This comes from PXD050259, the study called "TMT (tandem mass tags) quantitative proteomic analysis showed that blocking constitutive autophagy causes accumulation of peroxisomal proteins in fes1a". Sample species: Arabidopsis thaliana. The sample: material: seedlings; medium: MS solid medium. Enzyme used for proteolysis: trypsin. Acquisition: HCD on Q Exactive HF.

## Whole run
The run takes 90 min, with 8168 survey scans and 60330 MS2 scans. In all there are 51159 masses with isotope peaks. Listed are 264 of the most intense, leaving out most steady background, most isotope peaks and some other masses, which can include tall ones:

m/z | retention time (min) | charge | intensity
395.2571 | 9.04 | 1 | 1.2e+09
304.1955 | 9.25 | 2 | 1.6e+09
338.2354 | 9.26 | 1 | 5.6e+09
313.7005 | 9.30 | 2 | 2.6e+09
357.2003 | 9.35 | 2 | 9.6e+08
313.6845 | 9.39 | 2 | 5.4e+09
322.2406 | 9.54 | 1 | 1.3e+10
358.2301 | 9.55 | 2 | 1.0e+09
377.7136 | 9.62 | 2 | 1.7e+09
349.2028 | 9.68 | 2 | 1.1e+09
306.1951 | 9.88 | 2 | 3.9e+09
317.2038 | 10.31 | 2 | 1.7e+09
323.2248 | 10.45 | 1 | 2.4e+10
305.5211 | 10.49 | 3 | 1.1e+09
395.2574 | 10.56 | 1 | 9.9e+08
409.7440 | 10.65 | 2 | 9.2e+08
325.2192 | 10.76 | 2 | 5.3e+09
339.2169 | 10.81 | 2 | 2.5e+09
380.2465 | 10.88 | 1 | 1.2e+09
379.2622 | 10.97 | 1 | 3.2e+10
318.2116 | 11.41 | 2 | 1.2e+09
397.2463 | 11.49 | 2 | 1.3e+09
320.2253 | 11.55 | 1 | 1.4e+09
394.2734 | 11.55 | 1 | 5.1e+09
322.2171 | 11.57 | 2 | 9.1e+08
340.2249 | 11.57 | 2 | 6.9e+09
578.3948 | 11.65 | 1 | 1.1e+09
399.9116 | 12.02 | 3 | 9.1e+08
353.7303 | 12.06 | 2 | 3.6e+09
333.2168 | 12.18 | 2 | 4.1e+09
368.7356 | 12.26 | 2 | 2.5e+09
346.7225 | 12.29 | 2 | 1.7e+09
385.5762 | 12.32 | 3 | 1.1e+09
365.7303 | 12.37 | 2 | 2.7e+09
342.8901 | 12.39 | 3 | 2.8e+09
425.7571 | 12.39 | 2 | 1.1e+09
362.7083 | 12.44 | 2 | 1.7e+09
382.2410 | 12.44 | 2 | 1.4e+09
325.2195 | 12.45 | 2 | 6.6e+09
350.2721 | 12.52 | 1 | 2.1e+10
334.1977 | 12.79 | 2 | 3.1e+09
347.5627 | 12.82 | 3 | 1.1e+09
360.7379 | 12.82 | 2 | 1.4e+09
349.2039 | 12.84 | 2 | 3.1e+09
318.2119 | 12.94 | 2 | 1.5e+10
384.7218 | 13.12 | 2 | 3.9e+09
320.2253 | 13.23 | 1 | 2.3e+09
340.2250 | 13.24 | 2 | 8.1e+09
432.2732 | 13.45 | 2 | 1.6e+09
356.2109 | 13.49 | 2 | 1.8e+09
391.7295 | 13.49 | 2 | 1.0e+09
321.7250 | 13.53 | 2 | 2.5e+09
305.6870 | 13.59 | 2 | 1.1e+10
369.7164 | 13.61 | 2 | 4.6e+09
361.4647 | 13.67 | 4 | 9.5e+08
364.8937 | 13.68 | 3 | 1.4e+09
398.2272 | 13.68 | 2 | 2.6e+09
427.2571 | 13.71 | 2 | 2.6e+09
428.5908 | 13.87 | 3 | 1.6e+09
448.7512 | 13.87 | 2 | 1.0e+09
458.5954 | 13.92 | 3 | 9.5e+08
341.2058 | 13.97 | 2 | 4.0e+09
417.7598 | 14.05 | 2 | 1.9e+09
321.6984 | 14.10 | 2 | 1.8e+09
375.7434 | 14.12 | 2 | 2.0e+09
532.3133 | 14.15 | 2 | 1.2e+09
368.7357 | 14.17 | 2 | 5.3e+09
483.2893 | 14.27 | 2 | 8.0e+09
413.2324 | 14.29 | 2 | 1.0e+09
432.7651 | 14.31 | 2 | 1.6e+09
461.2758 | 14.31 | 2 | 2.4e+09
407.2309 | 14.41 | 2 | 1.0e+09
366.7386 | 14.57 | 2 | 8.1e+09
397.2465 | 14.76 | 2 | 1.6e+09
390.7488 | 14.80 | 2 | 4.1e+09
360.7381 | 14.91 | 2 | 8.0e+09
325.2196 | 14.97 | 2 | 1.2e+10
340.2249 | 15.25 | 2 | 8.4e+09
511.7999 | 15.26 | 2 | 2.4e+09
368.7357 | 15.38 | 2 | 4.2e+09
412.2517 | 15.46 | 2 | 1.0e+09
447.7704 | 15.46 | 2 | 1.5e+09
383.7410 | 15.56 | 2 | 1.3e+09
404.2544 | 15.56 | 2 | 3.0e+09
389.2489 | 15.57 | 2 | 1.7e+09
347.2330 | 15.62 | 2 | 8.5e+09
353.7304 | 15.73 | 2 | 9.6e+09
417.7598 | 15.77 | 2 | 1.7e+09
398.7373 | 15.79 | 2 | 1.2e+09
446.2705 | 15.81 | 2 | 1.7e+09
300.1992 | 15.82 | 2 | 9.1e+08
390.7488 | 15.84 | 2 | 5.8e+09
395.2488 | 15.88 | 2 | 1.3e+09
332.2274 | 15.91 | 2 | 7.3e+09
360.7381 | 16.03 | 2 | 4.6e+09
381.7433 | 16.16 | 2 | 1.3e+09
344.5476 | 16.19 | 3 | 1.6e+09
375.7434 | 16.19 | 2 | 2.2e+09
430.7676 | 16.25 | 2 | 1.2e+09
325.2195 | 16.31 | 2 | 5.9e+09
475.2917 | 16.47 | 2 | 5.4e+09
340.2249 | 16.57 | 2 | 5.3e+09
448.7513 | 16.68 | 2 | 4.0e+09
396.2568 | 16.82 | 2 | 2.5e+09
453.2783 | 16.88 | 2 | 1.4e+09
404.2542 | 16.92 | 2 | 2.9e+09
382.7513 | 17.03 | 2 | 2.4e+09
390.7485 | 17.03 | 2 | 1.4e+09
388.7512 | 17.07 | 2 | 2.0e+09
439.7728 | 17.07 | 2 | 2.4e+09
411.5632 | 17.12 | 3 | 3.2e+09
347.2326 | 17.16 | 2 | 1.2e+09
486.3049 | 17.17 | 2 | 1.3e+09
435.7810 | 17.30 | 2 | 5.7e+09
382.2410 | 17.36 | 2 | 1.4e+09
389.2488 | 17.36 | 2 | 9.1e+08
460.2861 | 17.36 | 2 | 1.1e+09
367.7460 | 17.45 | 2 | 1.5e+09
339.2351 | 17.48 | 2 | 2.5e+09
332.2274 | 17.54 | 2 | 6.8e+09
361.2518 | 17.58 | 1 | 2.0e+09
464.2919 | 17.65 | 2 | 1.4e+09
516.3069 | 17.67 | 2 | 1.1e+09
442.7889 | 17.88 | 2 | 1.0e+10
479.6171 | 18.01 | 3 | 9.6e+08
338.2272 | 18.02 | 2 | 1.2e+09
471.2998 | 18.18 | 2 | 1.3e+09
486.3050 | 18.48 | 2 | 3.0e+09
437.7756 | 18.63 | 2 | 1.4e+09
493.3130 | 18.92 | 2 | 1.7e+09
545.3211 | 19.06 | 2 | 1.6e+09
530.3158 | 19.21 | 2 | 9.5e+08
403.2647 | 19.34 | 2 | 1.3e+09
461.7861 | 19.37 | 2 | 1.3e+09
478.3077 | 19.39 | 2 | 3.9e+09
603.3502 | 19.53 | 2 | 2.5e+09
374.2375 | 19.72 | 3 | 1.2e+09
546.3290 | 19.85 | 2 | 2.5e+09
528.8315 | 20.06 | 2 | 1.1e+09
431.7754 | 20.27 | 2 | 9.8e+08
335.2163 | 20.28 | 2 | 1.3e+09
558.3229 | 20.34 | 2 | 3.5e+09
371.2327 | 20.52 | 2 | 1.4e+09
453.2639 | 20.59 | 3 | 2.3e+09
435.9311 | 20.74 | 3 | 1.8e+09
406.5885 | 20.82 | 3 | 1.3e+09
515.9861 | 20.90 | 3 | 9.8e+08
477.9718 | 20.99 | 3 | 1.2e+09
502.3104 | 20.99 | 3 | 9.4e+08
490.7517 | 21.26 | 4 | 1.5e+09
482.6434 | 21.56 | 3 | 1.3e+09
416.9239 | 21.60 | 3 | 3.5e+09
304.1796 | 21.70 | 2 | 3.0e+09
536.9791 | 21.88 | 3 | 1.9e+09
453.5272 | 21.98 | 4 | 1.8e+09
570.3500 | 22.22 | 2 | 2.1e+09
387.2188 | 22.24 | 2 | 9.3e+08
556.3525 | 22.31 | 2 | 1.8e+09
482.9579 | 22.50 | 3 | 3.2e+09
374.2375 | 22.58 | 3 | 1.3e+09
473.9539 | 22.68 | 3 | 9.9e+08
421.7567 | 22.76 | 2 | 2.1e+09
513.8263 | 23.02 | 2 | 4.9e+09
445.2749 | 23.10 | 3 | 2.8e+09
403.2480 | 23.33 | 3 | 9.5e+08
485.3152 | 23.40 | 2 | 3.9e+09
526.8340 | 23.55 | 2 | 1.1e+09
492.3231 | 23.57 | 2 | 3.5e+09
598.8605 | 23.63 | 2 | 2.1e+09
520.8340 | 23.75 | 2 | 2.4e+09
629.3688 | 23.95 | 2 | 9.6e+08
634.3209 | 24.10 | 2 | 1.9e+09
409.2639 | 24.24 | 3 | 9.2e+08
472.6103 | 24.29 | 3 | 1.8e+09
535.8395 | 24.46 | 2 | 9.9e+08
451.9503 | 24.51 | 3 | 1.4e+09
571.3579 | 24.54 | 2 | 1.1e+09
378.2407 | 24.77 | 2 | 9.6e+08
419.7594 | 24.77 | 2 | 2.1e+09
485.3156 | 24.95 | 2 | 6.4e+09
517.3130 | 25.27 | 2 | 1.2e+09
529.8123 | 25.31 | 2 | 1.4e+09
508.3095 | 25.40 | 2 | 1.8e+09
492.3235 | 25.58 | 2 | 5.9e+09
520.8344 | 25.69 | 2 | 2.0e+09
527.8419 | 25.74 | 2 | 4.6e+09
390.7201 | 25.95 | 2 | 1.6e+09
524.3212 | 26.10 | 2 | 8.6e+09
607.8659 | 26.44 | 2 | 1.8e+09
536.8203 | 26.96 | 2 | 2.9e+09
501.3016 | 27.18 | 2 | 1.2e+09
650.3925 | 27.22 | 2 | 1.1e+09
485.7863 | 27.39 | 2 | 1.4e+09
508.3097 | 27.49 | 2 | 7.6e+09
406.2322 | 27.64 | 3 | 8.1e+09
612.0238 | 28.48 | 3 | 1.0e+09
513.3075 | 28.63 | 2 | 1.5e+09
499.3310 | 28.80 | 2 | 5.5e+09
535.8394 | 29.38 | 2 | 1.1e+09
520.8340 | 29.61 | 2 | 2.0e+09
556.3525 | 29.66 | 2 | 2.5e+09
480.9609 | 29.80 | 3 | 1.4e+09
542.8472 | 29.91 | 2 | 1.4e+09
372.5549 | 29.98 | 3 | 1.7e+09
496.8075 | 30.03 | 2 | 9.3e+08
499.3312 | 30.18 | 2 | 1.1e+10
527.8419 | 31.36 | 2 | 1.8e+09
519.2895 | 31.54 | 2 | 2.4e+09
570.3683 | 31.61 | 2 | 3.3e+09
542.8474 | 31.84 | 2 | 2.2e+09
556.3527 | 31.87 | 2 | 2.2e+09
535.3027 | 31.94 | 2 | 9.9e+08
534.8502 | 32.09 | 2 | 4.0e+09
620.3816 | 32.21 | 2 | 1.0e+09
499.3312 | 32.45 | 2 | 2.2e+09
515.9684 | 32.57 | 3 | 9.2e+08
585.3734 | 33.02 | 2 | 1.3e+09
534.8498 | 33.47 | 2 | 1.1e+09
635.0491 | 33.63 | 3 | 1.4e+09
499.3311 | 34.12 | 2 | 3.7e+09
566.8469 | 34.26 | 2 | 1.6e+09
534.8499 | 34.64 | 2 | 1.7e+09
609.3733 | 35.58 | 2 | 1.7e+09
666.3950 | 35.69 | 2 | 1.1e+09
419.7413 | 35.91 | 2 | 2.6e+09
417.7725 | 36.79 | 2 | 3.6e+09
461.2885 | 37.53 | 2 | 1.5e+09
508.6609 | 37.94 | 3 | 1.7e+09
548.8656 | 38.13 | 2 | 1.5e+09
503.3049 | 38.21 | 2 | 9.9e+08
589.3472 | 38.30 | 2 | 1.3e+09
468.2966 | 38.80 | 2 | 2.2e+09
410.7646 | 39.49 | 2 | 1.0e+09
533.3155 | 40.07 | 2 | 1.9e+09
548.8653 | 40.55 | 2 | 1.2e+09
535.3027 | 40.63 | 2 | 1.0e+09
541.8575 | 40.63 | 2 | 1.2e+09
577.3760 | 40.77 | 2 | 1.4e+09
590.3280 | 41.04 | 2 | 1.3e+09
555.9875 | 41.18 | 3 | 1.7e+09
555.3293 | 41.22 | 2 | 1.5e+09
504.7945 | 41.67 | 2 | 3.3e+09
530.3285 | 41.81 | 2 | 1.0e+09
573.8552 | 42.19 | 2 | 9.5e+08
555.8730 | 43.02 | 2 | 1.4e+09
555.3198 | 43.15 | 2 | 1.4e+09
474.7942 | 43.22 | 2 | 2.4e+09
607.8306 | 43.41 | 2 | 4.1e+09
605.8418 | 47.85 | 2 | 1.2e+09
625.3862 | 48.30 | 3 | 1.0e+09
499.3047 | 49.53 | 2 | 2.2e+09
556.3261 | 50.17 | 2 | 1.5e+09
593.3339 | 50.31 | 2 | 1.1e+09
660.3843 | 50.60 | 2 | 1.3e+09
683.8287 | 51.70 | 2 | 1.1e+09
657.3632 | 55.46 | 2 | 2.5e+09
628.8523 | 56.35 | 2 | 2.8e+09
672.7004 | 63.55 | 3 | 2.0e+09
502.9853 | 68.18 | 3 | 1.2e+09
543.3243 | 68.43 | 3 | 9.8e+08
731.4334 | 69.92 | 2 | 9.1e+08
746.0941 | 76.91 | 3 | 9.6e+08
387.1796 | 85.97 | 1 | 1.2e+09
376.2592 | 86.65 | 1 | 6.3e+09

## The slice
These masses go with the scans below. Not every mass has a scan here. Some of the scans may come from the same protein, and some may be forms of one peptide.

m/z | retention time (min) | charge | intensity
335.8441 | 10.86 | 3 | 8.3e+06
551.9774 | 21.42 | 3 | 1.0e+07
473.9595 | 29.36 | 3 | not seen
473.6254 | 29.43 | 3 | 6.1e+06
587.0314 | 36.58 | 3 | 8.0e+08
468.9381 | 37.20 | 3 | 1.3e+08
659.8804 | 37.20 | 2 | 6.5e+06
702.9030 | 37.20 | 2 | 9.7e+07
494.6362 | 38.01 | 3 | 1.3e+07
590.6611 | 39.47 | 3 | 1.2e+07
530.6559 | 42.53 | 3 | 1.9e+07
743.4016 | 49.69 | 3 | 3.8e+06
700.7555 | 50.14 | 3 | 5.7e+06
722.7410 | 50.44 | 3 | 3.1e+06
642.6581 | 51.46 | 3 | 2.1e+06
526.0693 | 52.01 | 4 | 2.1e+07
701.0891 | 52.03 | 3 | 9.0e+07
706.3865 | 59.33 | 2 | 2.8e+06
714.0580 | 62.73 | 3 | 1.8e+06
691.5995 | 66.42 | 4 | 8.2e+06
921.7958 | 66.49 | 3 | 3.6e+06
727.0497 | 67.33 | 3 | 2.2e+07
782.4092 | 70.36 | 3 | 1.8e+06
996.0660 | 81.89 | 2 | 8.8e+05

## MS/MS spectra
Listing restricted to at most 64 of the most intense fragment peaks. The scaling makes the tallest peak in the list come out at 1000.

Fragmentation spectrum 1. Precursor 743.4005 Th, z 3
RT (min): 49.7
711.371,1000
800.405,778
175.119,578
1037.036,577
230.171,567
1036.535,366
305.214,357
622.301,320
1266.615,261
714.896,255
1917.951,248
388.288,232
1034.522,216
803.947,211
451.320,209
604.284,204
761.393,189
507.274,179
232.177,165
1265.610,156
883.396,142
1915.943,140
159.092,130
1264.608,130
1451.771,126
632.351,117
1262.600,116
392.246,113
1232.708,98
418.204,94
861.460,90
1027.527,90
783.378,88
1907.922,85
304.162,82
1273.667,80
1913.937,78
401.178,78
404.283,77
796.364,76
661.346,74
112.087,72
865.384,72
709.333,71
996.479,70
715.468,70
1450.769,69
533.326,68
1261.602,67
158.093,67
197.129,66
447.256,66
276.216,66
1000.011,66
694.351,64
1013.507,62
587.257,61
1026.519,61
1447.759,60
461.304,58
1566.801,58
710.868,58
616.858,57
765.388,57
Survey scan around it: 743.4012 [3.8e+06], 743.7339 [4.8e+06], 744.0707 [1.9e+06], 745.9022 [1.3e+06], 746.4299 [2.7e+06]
Fragment ions: 175.119 = y1 +R, 304.162 = y2 +E, 418.204 = y3 +N, 604.284 = y4 +W, 800.405 = y6 +PV, 1232.708 = y7 +K[TMTpro], 616.858 = y7++, 803.947 = y11++, 861.460 = y12++ +D, 392.246 = b1 +[TMTpro]-S, 507.274 = b2 +D, 622.301 = b3 +D, 709.333 = b4 +S, 796.364 = b5 +S, 883.396 = b6 +S, 996.479 = b7 +I, 714.896 = b8++ +K[TMTpro], 158.093 = y1-NH3, 401.178 = y3-NH3, 587.257 = y4-NH3, 783.378 = y6-NH3, 865.384 = b6-H2O, 112.087 = immonium R-NH3, 159.092 = immonium W, 305.214 = cleaved tag
Best hit: [TMTpro]-SDDSSSIK[TMTpro]PVWNER (0.99)
Source protein: Calcium-dependent lipid-binding (CaLB domain) family protein (At1g07310, Q9LNV0)

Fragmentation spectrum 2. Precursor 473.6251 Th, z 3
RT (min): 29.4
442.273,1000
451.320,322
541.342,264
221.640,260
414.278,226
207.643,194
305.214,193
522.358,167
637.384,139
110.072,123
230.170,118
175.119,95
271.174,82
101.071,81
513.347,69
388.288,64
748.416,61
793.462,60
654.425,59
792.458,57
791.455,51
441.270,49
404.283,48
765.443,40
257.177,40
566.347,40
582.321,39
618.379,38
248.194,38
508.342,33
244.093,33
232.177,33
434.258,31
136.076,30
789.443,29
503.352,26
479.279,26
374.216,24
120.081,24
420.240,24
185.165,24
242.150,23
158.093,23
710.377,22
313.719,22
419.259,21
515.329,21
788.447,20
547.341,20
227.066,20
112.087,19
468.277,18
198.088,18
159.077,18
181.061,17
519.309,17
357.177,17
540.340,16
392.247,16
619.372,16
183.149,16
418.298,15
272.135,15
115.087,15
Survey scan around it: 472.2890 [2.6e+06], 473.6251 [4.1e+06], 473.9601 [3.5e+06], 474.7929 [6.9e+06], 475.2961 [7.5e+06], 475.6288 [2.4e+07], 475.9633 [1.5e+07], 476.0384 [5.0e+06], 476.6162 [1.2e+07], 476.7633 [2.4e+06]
Fragment ions: 451.320 = y1 +K[TMTpro], 522.358 = y2 +A, 637.384 = y3 +D, 765.443 = y4 +Q, 442.273 = b1 +[TMTpro]-H, 221.640 = b1++, 541.342 = b2 +V, 271.174 = b2++, 654.425 = b3 +L, 619.372 = y3-H2O, 748.416 = y4-NH3, 374.216 = y4-H2O++, 414.278 = a1, 513.347 = a2, 242.150 = internal LQ, 244.093 = internal QD, 357.177 = internal LQD, 101.071 = immonium Q, 110.072 = immonium H, 305.214 = cleaved tag
Best hit: [TMTpro]-HVLQDAK[TMTpro] (0.99)
Source protein: Protein STRICTOSIDINE SYNTHASE-LIKE 8 (SSL8, Q9M1J7)

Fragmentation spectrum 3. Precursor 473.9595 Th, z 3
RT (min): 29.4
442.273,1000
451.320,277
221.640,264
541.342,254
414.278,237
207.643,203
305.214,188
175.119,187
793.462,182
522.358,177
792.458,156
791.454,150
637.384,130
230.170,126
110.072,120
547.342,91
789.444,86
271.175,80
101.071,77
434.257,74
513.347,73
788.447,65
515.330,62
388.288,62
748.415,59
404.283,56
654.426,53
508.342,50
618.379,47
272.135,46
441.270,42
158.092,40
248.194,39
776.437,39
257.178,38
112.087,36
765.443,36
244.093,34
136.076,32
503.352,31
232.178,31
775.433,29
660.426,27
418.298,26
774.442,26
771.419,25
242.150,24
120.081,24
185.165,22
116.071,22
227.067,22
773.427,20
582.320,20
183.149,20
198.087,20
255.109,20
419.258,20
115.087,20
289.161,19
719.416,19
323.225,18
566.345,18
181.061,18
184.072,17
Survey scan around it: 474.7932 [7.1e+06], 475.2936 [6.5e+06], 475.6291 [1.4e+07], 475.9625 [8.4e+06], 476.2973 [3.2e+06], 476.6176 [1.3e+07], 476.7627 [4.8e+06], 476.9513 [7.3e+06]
Fragment ions: 451.320 = y1 +K[TMTpro], 522.358 = y2 +A, 637.384 = y3 +D, 765.443 = y4 +Q, 442.273 = b1 +[TMTpro]-H, 221.640 = b1++, 541.342 = b2 +V, 271.175 = b2++, 654.426 = b3 +L, 748.415 = y4-NH3, 414.278 = a1, 513.347 = a2, 242.150 = internal LQ, 244.093 = internal QD, 101.071 = immonium Q, 110.072 = immonium H, 305.214 = cleaved tag
Best hit: [TMTpro]-HVLQDAK[TMTpro] via the M+1 peak (0.98)
Source protein: Protein STRICTOSIDINE SYNTHASE-LIKE 8 (SSL8, Q9M1J7)

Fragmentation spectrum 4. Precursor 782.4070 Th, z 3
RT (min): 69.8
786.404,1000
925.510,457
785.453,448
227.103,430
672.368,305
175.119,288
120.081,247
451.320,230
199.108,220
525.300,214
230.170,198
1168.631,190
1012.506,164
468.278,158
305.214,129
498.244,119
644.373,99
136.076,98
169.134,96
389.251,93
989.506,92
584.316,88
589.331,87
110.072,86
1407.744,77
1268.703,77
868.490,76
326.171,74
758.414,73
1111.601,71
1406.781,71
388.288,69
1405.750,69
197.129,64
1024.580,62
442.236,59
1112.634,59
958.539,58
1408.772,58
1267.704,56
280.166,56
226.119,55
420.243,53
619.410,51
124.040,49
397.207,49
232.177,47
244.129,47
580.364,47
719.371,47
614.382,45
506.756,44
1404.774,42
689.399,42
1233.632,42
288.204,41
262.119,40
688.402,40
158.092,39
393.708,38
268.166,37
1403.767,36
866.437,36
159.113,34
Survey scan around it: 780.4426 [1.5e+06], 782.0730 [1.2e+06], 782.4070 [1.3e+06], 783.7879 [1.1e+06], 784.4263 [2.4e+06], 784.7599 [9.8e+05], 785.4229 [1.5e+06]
Fragment ions: 175.119 = y1 +R, 288.204 = y2 +I, 389.251 = y3 +T, 589.331 = y5 +AE, 688.402 = y6 +V, 785.453 = y7 +P, 989.506 = y9 +GM[Oxidation], 468.278 = b1 +[TMTpro]-Y, 525.300 = b2 +G, 672.368 = b3 +F, 786.404 = b4 +N, 1012.506 = b6 +PE, 158.092 = y1-NH3, 868.490 = y8-CH4SO, 925.510 = y9-CH4SO, 1024.580 = y10-CH4SO, 1168.631 = y12-CH4SO, 1267.704 = y13-CH4SO, 866.437 = b5-NH3, 644.373 = a3, 758.414 = a4, 169.134 = internal PV-CO, 197.129 = internal PV, 199.108 = internal PE-CO, 226.119 = internal VGS-H2O, 227.103 = internal PE, 244.129 = internal VGS, 262.119 = internal FN, 268.166 = internal PVA, 326.171 = internal PEV, 397.207 = internal PVAE, 120.081 = immonium F, 136.076 = immonium Y, 305.214 = cleaved tag, 689.399 = y6 isotope, 1268.703 = y13-CH4SO isotope
Best hit: [TMTpro]-YGFNPEVGSVGM[Oxidation]PVAETIR via the M+2 peak (0.99)
Source protein: hypothetical protein (AT9943_LOCUS730, A0A7G2DS93)

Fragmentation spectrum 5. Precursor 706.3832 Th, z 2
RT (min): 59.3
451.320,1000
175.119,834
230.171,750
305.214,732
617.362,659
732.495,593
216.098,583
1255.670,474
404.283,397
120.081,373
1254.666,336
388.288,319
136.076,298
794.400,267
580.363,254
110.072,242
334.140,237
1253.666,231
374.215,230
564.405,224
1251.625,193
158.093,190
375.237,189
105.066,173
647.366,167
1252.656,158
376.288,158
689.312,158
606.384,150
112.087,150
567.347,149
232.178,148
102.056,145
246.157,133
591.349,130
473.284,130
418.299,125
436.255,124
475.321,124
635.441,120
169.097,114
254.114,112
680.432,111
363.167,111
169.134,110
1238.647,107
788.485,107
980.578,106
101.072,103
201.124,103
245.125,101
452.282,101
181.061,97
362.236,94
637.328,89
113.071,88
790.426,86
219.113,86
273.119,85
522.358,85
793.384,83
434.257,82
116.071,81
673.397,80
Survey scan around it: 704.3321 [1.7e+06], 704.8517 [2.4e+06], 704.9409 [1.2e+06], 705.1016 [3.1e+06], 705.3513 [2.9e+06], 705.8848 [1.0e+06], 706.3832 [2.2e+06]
Fragment ions: 175.119 = y1 +R, 375.237 = y3 +LS, 617.362 = y5 +LE, 436.255 = b1 +[TMTpro]-M, 794.400 = b5, 158.093 = y1-NH3, 245.125 = y2-NH3, 102.056 = immonium E, 112.087 = immonium R-NH3, 305.214 = cleaved tag
Best hit: [TMTpro]-MSGVDLELSR via the M+1 peak (0.55)
Source protein: hypothetical protein (AT9943_LOCUS730, A0A7G2DS93), if the peptide is right

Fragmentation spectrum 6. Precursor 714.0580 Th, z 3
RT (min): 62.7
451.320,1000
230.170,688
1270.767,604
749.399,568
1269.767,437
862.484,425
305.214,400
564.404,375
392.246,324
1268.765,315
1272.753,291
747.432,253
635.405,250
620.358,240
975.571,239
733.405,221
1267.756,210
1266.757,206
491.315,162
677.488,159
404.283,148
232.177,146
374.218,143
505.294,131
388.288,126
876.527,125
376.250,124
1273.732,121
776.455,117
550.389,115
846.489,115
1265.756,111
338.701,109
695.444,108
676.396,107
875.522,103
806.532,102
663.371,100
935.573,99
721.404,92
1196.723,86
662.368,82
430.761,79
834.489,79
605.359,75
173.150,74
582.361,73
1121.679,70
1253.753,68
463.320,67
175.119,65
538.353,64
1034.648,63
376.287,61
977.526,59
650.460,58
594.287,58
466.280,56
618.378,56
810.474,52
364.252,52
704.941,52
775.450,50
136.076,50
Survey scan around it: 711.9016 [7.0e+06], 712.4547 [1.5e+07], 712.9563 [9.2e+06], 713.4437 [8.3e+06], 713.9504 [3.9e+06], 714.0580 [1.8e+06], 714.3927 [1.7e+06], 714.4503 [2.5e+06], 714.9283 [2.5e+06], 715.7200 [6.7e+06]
Fragment ions: 451.320 = y1 +K[TMTpro], 538.353 = y2 +S, 635.405 = y3 +P, 376.250 = b1 +[TMTpro]-A, 605.359 = b4 +ASA, 676.396 = b5 +A, 747.432 = b6 +A, 618.378 = y3-NH3, 374.218 = y4-NH3++, 305.214 = cleaved tag
Best hit: [TMTpro]-AASAAALAAENMEPSK[TMTpro] (0.90)
Source protein: 3-methyl-2-oxobutanoate hydroxymethyltransferase 1, mitochondrial (KPHMT1, O82357)
Apparently also in the isolation window: [TMTpro]-AEIDLMK[TMTpro] (2+), giving 505.294 = b2, 582.361 = y2, 695.444 = y3, 733.405 = b4, 810.474 = y4, 846.489 = b5, 977.526 = b6

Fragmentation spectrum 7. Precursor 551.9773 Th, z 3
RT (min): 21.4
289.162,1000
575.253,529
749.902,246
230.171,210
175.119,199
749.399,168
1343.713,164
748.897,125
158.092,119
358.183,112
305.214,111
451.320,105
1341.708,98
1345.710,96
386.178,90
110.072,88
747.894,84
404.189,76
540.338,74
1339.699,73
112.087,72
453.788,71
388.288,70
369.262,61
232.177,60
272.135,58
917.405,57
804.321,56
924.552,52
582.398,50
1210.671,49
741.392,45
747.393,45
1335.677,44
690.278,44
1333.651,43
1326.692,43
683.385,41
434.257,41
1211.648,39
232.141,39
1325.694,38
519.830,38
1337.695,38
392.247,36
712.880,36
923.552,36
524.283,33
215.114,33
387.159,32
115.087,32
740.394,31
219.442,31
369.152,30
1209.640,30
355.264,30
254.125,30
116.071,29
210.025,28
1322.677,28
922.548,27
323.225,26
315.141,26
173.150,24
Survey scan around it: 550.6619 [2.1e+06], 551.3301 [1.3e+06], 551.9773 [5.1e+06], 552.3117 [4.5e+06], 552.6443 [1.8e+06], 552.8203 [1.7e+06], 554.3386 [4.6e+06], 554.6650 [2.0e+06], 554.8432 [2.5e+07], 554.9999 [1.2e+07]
Fragment ions: 175.119 = y1 +R, 289.162 = y2 +N, 254.125 = y4++ +MS, 804.321 = y6 +C[Carbamidomethyl]H, 917.405 = y7 +I, 369.262 = b1++ +[TMTpro]-K[TMTpro], 683.385 = b6++, 740.394 = b7++ +N, 158.092 = y1-NH3, 272.135 = y2-NH3, 358.183 = y3-H2O, 110.072 = immonium H, 112.087 = immonium R-NH3, 305.214 = cleaved tag
Best hit: [TMTpro]-K[TMTpro]IC[Carbamidomethyl]HMSNR (0.60)
Source protein: F24J8.12 protein (At1g21510, Q9LPK8), if the peptide is right

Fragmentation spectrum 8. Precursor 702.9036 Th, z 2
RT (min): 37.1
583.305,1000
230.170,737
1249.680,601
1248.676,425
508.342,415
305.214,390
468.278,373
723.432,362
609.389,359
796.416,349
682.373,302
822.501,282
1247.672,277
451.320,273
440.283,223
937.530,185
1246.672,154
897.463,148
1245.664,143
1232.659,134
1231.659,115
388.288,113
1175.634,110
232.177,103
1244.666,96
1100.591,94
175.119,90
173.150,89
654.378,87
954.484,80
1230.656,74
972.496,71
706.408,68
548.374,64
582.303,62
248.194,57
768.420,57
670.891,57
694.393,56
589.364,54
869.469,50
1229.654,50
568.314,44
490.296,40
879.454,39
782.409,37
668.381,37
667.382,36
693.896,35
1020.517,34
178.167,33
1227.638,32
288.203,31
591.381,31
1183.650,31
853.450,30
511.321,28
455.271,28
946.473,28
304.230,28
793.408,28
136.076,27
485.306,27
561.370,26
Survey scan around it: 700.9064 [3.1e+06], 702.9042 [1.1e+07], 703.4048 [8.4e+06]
Fragment ions: 451.320 = y1 +K[TMTpro], 508.342 = y2 +G, 609.389 = y3 +T, 723.432 = y4 +N, 822.501 = y5 +V, 937.530 = y6 +D, 468.278 = b1 +[TMTpro]-Y, 583.305 = b2 +D, 682.373 = b3 +V, 796.416 = b4 +N, 897.463 = b5 +T, 954.484 = b6 +G, 591.381 = y3-H2O, 706.408 = y4-NH3, 879.454 = b5-H2O, 440.283 = a1, 654.378 = a3, 768.420 = a4, 869.469 = a5, 693.896 = p-H2O++, 694.393 = p-NH3++, 136.076 = immonium Y, 305.214 = cleaved tag
Best hit: [TMTpro]-YDVNTGK[TMTpro] (0.99)
Source protein: Rubredoxin family protein (AN1_LOCUS22495, A0A5S9Y595)

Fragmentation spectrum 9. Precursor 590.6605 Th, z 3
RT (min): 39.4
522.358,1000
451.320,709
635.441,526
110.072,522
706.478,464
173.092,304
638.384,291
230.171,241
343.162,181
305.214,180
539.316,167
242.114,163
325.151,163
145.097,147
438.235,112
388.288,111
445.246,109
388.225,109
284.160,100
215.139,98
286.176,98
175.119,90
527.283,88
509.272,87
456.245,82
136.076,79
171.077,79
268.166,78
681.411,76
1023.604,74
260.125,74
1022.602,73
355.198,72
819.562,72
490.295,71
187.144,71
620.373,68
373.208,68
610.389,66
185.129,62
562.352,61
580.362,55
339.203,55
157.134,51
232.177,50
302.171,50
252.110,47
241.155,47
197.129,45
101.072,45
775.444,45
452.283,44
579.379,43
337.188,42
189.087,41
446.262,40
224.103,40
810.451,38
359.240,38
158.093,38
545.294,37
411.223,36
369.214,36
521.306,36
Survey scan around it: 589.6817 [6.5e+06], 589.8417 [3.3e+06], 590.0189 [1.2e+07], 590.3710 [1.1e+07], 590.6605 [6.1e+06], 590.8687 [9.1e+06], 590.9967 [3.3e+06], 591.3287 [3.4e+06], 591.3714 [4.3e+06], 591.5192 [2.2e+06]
Fragment ions: 451.320 = y1 +K[TMTpro], 580.362 = y2 +E, 681.411 = y3 +T, 810.451 = y4 +E, 411.223 = y8+++, 452.283 = b1 +[TMTpro]-F, 539.316 = b2 +S, 638.384 = b3 +V, 775.444 = b4 +H, 388.225 = b4++, 445.246 = b5++ +N, 562.352 = y2-H2O, 521.306 = b2-H2O, 620.373 = b3-H2O, 610.389 = a3, 110.072 = immonium H, 305.214 = cleaved tag
Best hit: [TMTpro]-FSVHNAETEK[TMTpro] (0.99)
Source protein: hypothetical protein (AT9943_LOCUS730, A0A7G2DS93)

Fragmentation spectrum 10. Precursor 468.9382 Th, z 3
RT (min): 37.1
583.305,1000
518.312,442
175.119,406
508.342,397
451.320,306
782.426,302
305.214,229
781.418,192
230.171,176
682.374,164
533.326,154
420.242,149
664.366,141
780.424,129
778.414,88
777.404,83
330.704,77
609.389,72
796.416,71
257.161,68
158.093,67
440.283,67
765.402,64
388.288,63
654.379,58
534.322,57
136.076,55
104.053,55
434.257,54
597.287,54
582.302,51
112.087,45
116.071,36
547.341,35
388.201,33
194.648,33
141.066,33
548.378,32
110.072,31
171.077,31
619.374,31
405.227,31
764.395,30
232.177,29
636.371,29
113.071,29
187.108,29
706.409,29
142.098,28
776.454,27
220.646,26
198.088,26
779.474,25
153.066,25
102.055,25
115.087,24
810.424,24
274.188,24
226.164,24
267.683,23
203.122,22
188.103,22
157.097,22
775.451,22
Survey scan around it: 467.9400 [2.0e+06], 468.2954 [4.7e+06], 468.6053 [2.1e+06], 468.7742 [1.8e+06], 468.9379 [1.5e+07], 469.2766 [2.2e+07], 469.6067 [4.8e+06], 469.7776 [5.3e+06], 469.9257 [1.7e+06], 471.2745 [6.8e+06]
Same neutral mass as scan 8, at another charge and at about the same time. Shared peaks include that scan's b2, b3, b4, y1, y2 and y3.
Fragment ions: 451.320 = y1 +K[TMTpro], 226.164 = y1++, 508.342 = y2 +G, 609.389 = y3 +T, 583.305 = b2 +[TMTpro]-YD, 682.374 = b3 +V, 796.416 = b4 +N, 706.409 = y4-NH3, 664.366 = b3-H2O, 440.283 = a1, 654.379 = a3, 136.076 = immonium Y, 305.214 = cleaved tag
Best hit: [TMTpro]-YDVNTGK[TMTpro] (0.95)
Source protein: Rubredoxin family protein (AN1_LOCUS22495, A0A5S9Y595)

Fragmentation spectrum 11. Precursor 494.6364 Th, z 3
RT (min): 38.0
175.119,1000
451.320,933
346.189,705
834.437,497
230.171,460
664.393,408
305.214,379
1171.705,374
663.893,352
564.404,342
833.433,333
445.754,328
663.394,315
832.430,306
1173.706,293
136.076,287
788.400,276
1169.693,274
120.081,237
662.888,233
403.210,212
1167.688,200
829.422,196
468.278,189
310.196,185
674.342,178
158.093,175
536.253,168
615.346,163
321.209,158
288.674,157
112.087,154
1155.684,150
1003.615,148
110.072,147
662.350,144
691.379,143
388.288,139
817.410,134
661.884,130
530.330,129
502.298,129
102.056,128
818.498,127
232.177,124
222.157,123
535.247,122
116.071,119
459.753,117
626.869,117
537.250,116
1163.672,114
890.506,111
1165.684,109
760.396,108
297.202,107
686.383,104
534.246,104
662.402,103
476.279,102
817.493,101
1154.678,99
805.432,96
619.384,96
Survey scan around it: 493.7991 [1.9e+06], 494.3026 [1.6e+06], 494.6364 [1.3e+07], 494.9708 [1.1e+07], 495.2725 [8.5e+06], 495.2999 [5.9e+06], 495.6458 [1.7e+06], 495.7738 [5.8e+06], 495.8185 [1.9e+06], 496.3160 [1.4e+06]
Fragment ions: 451.320 = y1 +K[TMTpro], 564.404 = y2 +L, 288.674 = b2++ +[TMTpro]-RD, 346.189 = b3++ +D, 403.210 = b4++ +N, 459.753 = b5++ +L, 674.342 = b3-NH3, 112.087 = immonium R-NH3, 305.214 = cleaved tag
Best hit: [TMTpro]-RDDNLLK[TMTpro] (0.95)
Source protein: RNA-binding (RRM/RBD/RNP motifs) family protein (RBD1, Q84JK1)

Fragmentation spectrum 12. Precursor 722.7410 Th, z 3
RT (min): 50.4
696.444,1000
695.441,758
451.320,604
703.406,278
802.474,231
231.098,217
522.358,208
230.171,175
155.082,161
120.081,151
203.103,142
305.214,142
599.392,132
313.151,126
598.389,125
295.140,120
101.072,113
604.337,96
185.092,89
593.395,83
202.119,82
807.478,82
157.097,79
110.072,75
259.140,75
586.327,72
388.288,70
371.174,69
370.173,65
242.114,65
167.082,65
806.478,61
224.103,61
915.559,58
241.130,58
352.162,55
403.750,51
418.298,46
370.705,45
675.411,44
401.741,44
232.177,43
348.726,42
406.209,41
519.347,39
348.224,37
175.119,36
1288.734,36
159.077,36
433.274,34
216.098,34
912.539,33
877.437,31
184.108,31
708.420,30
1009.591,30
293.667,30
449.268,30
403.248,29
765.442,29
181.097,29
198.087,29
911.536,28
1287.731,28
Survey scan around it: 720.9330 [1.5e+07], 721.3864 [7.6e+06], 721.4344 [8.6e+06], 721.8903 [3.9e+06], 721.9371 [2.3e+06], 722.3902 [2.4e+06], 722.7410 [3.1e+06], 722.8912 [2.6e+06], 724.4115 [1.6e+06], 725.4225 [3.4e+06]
Fragment ions: 451.320 = y1 +K[TMTpro], 522.358 = y2 +A, 593.395 = y3 +A, 708.420 = y4 +N[Deamidated], 765.442 = y5 +G, 433.274 = b1 +[TMTpro]-Q, 604.337 = b4 +GGG, 703.406 = b5 +V, 802.474 = b6 +V, 915.559 = b7 +I, 1287.731 = b11, 586.327 = b4-H2O, 675.411 = a5, 101.072 = immonium Q, 305.214 = cleaved tag, 1288.734 = b11 isotope
Best hit: [TMTpro]-QGGGVVITGVDGGGN[Deamidated]AAK[TMTpro] (0.98)
Source protein: Rubredoxin family protein (AN1_LOCUS22495, A0A5S9Y595)

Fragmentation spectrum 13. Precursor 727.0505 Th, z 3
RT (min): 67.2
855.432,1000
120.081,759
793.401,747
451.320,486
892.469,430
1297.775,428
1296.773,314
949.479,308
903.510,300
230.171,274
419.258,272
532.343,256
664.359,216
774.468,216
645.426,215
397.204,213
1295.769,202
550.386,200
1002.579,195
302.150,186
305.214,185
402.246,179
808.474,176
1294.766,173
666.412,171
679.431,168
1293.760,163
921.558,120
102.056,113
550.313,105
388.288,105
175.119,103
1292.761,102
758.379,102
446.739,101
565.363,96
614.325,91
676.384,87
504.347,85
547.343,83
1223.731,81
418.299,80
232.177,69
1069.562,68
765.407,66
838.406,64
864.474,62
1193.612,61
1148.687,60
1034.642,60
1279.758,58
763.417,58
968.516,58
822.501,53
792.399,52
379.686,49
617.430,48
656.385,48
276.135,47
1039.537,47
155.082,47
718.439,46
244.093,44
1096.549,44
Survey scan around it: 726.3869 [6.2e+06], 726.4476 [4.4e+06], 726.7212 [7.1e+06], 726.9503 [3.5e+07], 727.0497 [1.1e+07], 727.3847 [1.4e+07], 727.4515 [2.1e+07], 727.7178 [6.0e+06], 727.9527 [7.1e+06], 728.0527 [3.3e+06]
Fragment ions: 175.119 = y1 +R, 402.246 = y3 +NI, 614.325 = y5 +PD, 758.379 = y7 +GS, 855.432 = y8 +P, 968.516 = y9 +L, 1069.562 = y10 +T, 550.313 = b3 +[TMTpro]-SGT, 664.359 = b4 +N, 793.401 = b5 +E, 892.469 = b6 +V, 1039.537 = b7 +F, 838.406 = y8-NH3, 1193.612 = b9-H2O, 765.407 = a5, 864.474 = a6, 102.056 = immonium E, 120.081 = immonium F, 305.214 = cleaved tag
Best hit: [TMTpro]-SGTNEVFATLPGSPDNIR (0.99)
Source protein: Protein STRICTOSIDINE SYNTHASE-LIKE 8 (SSL8, Q9M1J7)
Apparently also in the isolation window: [TMTpro]-NLLEEVK[TMTpro] (2+), giving 451.320 = y1, 532.343 = b2, 550.386 = y2, 645.426 = b3, 679.431 = y3, 774.468 = b4, 808.474 = y4, 903.510 = b5, 921.558 = y5, 1002.579 = b6, 1034.642 = y6

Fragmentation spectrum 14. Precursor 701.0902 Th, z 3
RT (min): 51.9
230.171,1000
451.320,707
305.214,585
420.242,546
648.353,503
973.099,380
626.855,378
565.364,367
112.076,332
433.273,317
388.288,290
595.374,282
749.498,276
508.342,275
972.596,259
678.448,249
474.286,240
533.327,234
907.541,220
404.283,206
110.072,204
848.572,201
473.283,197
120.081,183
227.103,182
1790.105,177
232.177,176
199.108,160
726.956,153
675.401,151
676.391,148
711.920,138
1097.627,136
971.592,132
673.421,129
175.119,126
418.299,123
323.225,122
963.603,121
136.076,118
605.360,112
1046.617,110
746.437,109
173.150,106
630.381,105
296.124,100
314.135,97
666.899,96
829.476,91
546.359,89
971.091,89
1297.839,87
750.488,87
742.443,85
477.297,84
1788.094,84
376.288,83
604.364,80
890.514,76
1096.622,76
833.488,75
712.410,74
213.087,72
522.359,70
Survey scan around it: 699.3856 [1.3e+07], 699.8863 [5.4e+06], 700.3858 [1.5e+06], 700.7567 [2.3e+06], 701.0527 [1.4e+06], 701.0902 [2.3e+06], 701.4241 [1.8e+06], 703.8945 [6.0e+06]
Fragment ions: 451.320 = y1 +K[TMTpro], 565.364 = y2 +N, 678.448 = y3 +L, 726.956 = y8++, 420.242 = b1 +[TMTpro]-D, 533.327 = b2 +I, 648.353 = b3 +D, 626.855 = b6++ +GK[TMTpro]D, 676.391 = b7++ +V, 605.360 = internal DGK[TMTpro], 305.214 = cleaved tag
Best hit: [TMTpro]-DIDGK[TMTpro]DVALNK[TMTpro] via the M+1 peak (0.99)
Source protein: Phospholipid hydroperoxide glutathione peroxidase 1, chloroplastic (GPX1, P52032)

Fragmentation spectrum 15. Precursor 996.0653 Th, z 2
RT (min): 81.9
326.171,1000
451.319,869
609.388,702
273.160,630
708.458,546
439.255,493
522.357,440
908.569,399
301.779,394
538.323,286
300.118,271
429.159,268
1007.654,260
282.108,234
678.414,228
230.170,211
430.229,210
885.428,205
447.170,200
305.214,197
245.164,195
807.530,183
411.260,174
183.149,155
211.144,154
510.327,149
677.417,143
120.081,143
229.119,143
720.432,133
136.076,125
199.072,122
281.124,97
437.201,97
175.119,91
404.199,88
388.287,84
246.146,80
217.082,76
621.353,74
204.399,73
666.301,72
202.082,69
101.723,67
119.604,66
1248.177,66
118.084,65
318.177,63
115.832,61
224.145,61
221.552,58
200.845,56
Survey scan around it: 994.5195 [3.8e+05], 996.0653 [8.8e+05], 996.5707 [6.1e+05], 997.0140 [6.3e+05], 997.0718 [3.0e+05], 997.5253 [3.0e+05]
Fragment ions: 451.319 = y1 +K[TMTpro], 522.357 = y2 +A, 609.388 = y3 +S, 708.458 = y4 +V, 807.530 = y5 +V, 908.569 = y6 +T, 1007.654 = y7 +V, 447.170 = b4, 885.428 = b8, 300.118 = b3-H2O, 429.159 = b4-H2O, 326.171 = internal PLD, 439.255 = internal PLDL, 538.323 = internal PLDLV, 305.214 = cleaved tag
Best hit: [Acetyl]-TSSEPLDLVVTVVSAK[TMTpro] (0.99)
Source protein: Calcium-dependent lipid-binding (CaLB domain) family protein (At1g07310, Q9LNV0)

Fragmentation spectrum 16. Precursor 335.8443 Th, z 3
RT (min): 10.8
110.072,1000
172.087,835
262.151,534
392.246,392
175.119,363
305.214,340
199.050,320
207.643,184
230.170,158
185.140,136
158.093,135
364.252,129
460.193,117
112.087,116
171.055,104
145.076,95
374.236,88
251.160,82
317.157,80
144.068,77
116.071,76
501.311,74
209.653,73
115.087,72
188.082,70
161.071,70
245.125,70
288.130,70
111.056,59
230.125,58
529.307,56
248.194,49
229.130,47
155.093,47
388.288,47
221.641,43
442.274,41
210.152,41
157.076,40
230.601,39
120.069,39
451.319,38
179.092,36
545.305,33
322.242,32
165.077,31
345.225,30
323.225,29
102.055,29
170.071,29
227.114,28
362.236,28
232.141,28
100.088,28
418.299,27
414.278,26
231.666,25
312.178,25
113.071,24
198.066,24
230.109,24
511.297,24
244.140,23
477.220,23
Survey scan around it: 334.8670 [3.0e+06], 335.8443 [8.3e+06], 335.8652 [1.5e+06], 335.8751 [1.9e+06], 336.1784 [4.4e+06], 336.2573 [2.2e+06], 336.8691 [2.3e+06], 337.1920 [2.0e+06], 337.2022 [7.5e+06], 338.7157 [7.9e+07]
Fragment ions: -
Best hit: none found

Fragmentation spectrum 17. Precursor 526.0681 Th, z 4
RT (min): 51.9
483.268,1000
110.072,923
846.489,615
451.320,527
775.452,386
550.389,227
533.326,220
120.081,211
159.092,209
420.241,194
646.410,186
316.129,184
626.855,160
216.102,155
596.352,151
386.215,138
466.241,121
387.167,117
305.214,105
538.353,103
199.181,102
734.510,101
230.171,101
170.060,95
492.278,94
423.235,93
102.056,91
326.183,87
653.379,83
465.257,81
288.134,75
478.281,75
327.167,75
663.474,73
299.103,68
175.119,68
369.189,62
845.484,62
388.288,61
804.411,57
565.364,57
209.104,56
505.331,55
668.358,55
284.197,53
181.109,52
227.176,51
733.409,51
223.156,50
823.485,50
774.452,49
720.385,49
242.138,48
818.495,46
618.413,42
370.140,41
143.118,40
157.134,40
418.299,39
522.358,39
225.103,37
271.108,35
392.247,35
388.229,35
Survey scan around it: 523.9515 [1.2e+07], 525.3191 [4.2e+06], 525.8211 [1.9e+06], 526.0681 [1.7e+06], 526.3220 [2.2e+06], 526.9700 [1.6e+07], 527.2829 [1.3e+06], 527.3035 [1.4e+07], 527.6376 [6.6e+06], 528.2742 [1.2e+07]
Fragment ions: 451.320 = y1 +K[TMTpro], 565.364 = y2 +N, 420.241 = b1 +[TMTpro]-D, 533.326 = b2 +I, 626.855 = b6++, 392.247 = a1, 505.331 = a2, 305.214 = cleaved tag
Best hit: [TMTpro]-DIDGK[TMTpro]DVALNK[TMTpro] via the M+1 peak (0.99)
Source protein: Phospholipid hydroperoxide glutathione peroxidase 1, chloroplastic (GPX1, P52032)

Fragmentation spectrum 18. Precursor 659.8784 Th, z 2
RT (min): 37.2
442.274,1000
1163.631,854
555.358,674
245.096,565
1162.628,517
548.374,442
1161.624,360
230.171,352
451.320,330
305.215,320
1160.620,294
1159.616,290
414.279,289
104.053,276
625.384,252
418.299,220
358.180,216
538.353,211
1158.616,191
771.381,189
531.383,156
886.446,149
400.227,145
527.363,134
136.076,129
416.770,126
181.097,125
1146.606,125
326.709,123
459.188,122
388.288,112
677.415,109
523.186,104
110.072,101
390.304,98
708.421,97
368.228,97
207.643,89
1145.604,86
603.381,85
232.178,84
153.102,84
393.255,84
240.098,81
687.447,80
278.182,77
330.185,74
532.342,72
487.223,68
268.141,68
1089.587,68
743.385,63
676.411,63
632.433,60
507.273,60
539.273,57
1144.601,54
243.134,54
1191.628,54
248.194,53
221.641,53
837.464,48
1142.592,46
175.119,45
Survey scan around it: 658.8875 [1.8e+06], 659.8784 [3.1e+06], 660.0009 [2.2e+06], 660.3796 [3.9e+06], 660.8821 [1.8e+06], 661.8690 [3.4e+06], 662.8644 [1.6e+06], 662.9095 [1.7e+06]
Fragment ions: 451.320 = y1 +K[TMTpro], 548.374 = y2 +P, 416.770 = y4++ +QR, 245.096 = b2 +[Acetyl]-AM, 358.180 = b3 +I, 487.223 = b4 +E, 771.381 = b6 +QR, 687.447 = y3-NH3, 330.185 = a3, 743.385 = a6, 104.053 = immonium M, 305.215 = cleaved tag
Best hit: [Acetyl]-AMIEQRPK[TMTpro] (0.99)
Source protein: Pyruvate kinase (AXX17_At5g55530, A0A178UH02)

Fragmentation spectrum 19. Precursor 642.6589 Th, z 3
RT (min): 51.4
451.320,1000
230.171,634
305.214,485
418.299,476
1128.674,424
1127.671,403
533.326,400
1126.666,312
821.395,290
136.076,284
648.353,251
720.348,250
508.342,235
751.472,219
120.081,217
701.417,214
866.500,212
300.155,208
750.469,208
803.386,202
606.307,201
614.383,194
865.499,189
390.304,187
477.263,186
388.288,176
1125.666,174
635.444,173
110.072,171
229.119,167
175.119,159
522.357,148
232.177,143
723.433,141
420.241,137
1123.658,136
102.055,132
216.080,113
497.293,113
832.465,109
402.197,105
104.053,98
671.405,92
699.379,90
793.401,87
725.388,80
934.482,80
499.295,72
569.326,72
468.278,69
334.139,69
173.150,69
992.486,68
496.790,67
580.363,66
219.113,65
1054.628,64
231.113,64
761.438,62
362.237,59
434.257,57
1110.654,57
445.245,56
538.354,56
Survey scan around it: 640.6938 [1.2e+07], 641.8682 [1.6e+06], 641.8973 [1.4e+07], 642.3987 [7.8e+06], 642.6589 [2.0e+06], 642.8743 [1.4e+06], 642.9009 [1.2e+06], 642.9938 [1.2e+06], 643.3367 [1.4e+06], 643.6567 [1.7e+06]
Fragment ions: 451.320 = y1 +K[TMTpro], 614.383 = y2 +Y, 701.417 = y3 +S, 992.486 = y5 +C[Carbamidomethyl]M, 362.237 = b1 +[TMTpro]-G, 477.263 = b2 +D, 606.307 = b3 +E, 720.348 = b4 +N, 821.395 = b5 +T, 934.482 = b6 +I, 803.386 = b5-H2O, 793.401 = a5, 102.055 = immonium E, 104.053 = immonium M, 136.076 = immonium Y, 305.214 = cleaved tag
Best hit: [TMTpro]-GDENTIC[Carbamidomethyl]MSYK[TMTpro] (0.99)
Source protein: Pyruvate kinase (AXX17_At5g55530, A0A178UH02)

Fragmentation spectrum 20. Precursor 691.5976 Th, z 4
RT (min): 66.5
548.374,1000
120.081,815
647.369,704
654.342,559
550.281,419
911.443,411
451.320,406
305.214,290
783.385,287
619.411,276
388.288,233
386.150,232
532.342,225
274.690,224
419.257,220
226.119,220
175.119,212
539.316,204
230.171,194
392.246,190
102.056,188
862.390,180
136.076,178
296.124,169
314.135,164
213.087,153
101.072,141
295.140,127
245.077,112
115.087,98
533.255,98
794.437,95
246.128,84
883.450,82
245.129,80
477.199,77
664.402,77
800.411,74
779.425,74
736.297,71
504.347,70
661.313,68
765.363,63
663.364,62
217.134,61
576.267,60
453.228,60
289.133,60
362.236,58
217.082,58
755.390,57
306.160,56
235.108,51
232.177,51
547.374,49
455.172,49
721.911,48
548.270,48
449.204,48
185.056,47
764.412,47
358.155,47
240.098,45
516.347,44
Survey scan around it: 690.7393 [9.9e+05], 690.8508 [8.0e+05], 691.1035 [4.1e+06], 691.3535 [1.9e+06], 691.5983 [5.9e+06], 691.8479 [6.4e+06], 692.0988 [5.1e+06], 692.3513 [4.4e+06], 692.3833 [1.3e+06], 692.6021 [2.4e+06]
Fragment ions: 451.320 = y1 +K[TMTpro], 548.374 = y2 +P, 274.690 = y2++, 619.411 = y3 +A, 392.246 = b1 +[TMTpro]-S, 539.316 = b2 +F, 654.342 = b3 +D, 783.385 = b4 +E, 911.443 = b5 +Q, 755.390 = a4, 883.450 = a5, 213.087 = internal PD, 217.082 = internal DT, 226.119 = internal QP, 245.077 = internal DE, 296.124 = internal PDT-H2O, 314.135 = internal PDT, 386.150 = internal C[Carbamidomethyl]PQ, 477.199 = internal PDTY, 576.267 = internal PDTYV, 736.297 = internal PDTYVC[Carbamidomethyl], 101.072 = immonium Q, 102.056 = immonium E, 120.081 = immonium F, 136.076 = immonium Y, 305.214 = cleaved tag
Best hit: [TMTpro]-SFDEQPDTYVC[Carbamidomethyl]PQC[Carbamidomethyl]IAPK[TMTpro] (0.90)
Source protein: Rubredoxin family protein (AN1_LOCUS22495, A0A5S9Y595)

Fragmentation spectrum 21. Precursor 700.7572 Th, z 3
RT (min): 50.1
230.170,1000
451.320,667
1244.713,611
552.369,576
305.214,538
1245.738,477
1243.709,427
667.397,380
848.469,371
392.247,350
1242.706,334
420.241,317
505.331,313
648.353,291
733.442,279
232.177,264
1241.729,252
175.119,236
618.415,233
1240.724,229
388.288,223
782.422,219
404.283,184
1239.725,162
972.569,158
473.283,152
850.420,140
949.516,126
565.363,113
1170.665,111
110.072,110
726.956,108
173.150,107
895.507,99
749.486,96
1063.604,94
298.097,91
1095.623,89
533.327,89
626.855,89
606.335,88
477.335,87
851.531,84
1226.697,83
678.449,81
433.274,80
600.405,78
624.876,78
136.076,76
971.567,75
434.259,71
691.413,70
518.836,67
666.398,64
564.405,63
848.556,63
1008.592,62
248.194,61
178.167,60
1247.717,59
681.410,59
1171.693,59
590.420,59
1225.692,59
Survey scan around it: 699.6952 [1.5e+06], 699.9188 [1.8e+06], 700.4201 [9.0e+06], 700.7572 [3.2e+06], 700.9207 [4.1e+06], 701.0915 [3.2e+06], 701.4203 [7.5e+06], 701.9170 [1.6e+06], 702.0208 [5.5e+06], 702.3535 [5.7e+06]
Fragment ions: 451.320 = y1 +K[TMTpro], 565.363 = y2 +N, 678.449 = y3 +L, 749.486 = y4 +A, 848.556 = y5 +V, 726.956 = y8++ +GK[TMTpro]D, 420.241 = b1 +[TMTpro]-D, 533.327 = b2 +I, 648.353 = b3 +D, 626.855 = b6++ +GK[TMTpro]D, 392.247 = a1, 505.331 = a2, 305.214 = cleaved tag
Best hit: [TMTpro]-DIDGK[TMTpro]DVALNK[TMTpro] (0.99)
Source protein: Phospholipid hydroperoxide glutathione peroxidase 1, chloroplastic (GPX1, P52032)

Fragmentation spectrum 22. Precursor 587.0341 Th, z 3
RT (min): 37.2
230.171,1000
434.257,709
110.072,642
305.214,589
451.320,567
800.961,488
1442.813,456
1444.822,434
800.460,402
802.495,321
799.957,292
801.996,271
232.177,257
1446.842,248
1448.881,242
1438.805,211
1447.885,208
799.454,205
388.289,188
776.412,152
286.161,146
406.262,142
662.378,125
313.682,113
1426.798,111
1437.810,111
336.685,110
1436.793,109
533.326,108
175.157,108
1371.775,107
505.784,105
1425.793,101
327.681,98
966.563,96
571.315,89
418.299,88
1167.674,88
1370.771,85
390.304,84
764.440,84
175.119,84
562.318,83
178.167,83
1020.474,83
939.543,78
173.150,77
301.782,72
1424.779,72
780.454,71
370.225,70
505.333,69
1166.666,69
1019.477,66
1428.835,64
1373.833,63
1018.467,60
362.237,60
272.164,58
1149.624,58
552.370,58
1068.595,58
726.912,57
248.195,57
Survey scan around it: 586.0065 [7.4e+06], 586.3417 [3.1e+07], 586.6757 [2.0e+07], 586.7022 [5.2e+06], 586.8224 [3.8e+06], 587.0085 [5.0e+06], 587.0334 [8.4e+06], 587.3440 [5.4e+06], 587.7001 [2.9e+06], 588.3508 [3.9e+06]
Fragment ions: 451.320 = y1 +K[TMTpro], 362.237 = b1 +[TMTpro]-G, 562.318 = b3 +AE, 776.412 = b5 +VD, 305.214 = cleaved tag
Best hit: [TMTpro]-GAEVDVK[TMTpro]K[TMTpro] via the M+1 peak (0.45)
Source protein: Rubredoxin family protein (AN1_LOCUS22495, A0A5S9Y595), if the peptide is right

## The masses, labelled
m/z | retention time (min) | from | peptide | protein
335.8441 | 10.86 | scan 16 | unknown | -
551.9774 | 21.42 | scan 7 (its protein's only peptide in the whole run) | [TMTpro]-K[TMTpro]IC[Carbamidomethyl]HMSNR (uncertain) | F24J8.12 protein (Q9LPK8), if the peptide is right (rests on one peptide)
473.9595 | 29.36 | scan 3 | [TMTpro]-HVLQDAK[TMTpro] via the M+1 peak | SSL8
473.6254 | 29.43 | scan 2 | [TMTpro]-HVLQDAK[TMTpro] | SSL8
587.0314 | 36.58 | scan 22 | [TMTpro]-GAEVDVK[TMTpro]K[TMTpro] via the M+1 peak (only a guess) | Rubredoxin family protein (A0A5S9Y595), if the peptide is right
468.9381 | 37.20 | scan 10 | [TMTpro]-YDVNTGK[TMTpro] | Rubredoxin family protein (A0A5S9Y595)
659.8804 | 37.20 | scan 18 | [Acetyl]-AMIEQRPK[TMTpro] | Pyruvate kinase (A0A178UH02)
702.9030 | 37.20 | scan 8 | [TMTpro]-YDVNTGK[TMTpro] | Rubredoxin family protein (A0A5S9Y595)
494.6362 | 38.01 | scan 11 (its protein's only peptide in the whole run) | [TMTpro]-RDDNLLK[TMTpro] | RBD1 (rests on one peptide)
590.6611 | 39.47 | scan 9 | [TMTpro]-FSVHNAETEK[TMTpro] | hypothetical protein (A0A7G2DS93)
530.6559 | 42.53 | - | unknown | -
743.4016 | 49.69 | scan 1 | [TMTpro]-SDDSSSIK[TMTpro]PVWNER | Calcium-dependent lipid-binding (CaLB domain) family protein (Q9LNV0)
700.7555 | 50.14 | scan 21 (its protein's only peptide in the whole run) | [TMTpro]-DIDGK[TMTpro]DVALNK[TMTpro] | GPX1 (rests on one peptide)
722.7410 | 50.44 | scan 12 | [TMTpro]-QGGGVVITGVDGGGN[Deamidated]AAK[TMTpro] | Rubredoxin family protein (A0A5S9Y595)
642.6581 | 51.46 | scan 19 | [TMTpro]-GDENTIC[Carbamidomethyl]MSYK[TMTpro] | Pyruvate kinase (A0A178UH02)
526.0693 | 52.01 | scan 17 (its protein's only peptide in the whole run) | [TMTpro]-DIDGK[TMTpro]DVALNK[TMTpro] via the M+1 peak | GPX1 (rests on one peptide)
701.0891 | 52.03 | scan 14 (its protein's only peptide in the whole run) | [TMTpro]-DIDGK[TMTpro]DVALNK[TMTpro] via the M+1 peak | GPX1 (rests on one peptide)
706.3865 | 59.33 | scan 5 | [TMTpro]-MSGVDLELSR via the M+1 peak (uncertain) | hypothetical protein (A0A7G2DS93), if the peptide is right
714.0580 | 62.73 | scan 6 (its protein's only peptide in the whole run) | [TMTpro]-AASAAALAAENMEPSK[TMTpro] | KPHMT1 (rests on one peptide)
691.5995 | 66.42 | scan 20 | [TMTpro]-SFDEQPDTYVC[Carbamidomethyl]PQC[Carbamidomethyl]IAPK[TMTpro] | Rubredoxin family protein (A0A5S9Y595)
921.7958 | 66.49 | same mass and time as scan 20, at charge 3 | [TMTpro]-SFDEQPDTYVC[Carbamidomethyl]PQC[Carbamidomethyl]IAPK[TMTpro] | Rubredoxin family protein (A0A5S9Y595)
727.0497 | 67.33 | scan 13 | [TMTpro]-SGTNEVFATLPGSPDNIR | SSL8
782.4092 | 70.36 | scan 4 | [TMTpro]-YGFNPEVGSVGM[Oxidation]PVAETIR via the M+2 peak | hypothetical protein (A0A7G2DS93)
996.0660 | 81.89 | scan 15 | [Acetyl]-TSSEPLDLVVTVVSAK[TMTpro] | Calcium-dependent lipid-binding (CaLB domain) family protein (Q9LNV0)

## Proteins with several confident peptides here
- Scans 1 and 15: 2 peptides of Calcium-dependent lipid-binding (CaLB domain) family protein (At1g07310, Q9LNV0). These scans cover residues 2-17 and 47-60 of its 352 residues.
- Scans 2, 3 and 13: 2 peptides of Protein STRICTOSIDINE SYNTHASE-LIKE 8 (SSL8, Q9M1J7). These scans cover residues 40-46 and 248-265 of its 376 residues.
- Scans 4 and 9: 2 peptides of hypothetical protein (AT9943_LOCUS730, A0A7G2DS93). These scans cover residues 1019-1037 and 1354-1363 of its 1419 residues. Scan 5 may belong here too.
- Scans 8, 10, 12 and 20: 3 peptides of Rubredoxin family protein (AN1_LOCUS22495, A0A5S9Y595). These scans cover residues 102-119, 211-228 and 234-240 of its 271 residues. Scan 22 may belong here too.
- Scans 18 and 19: 2 peptides of Pyruvate kinase (AXX17_At5g55530, A0A178UH02). These scans cover residues 2-9 and 107-117 of its 498 residues.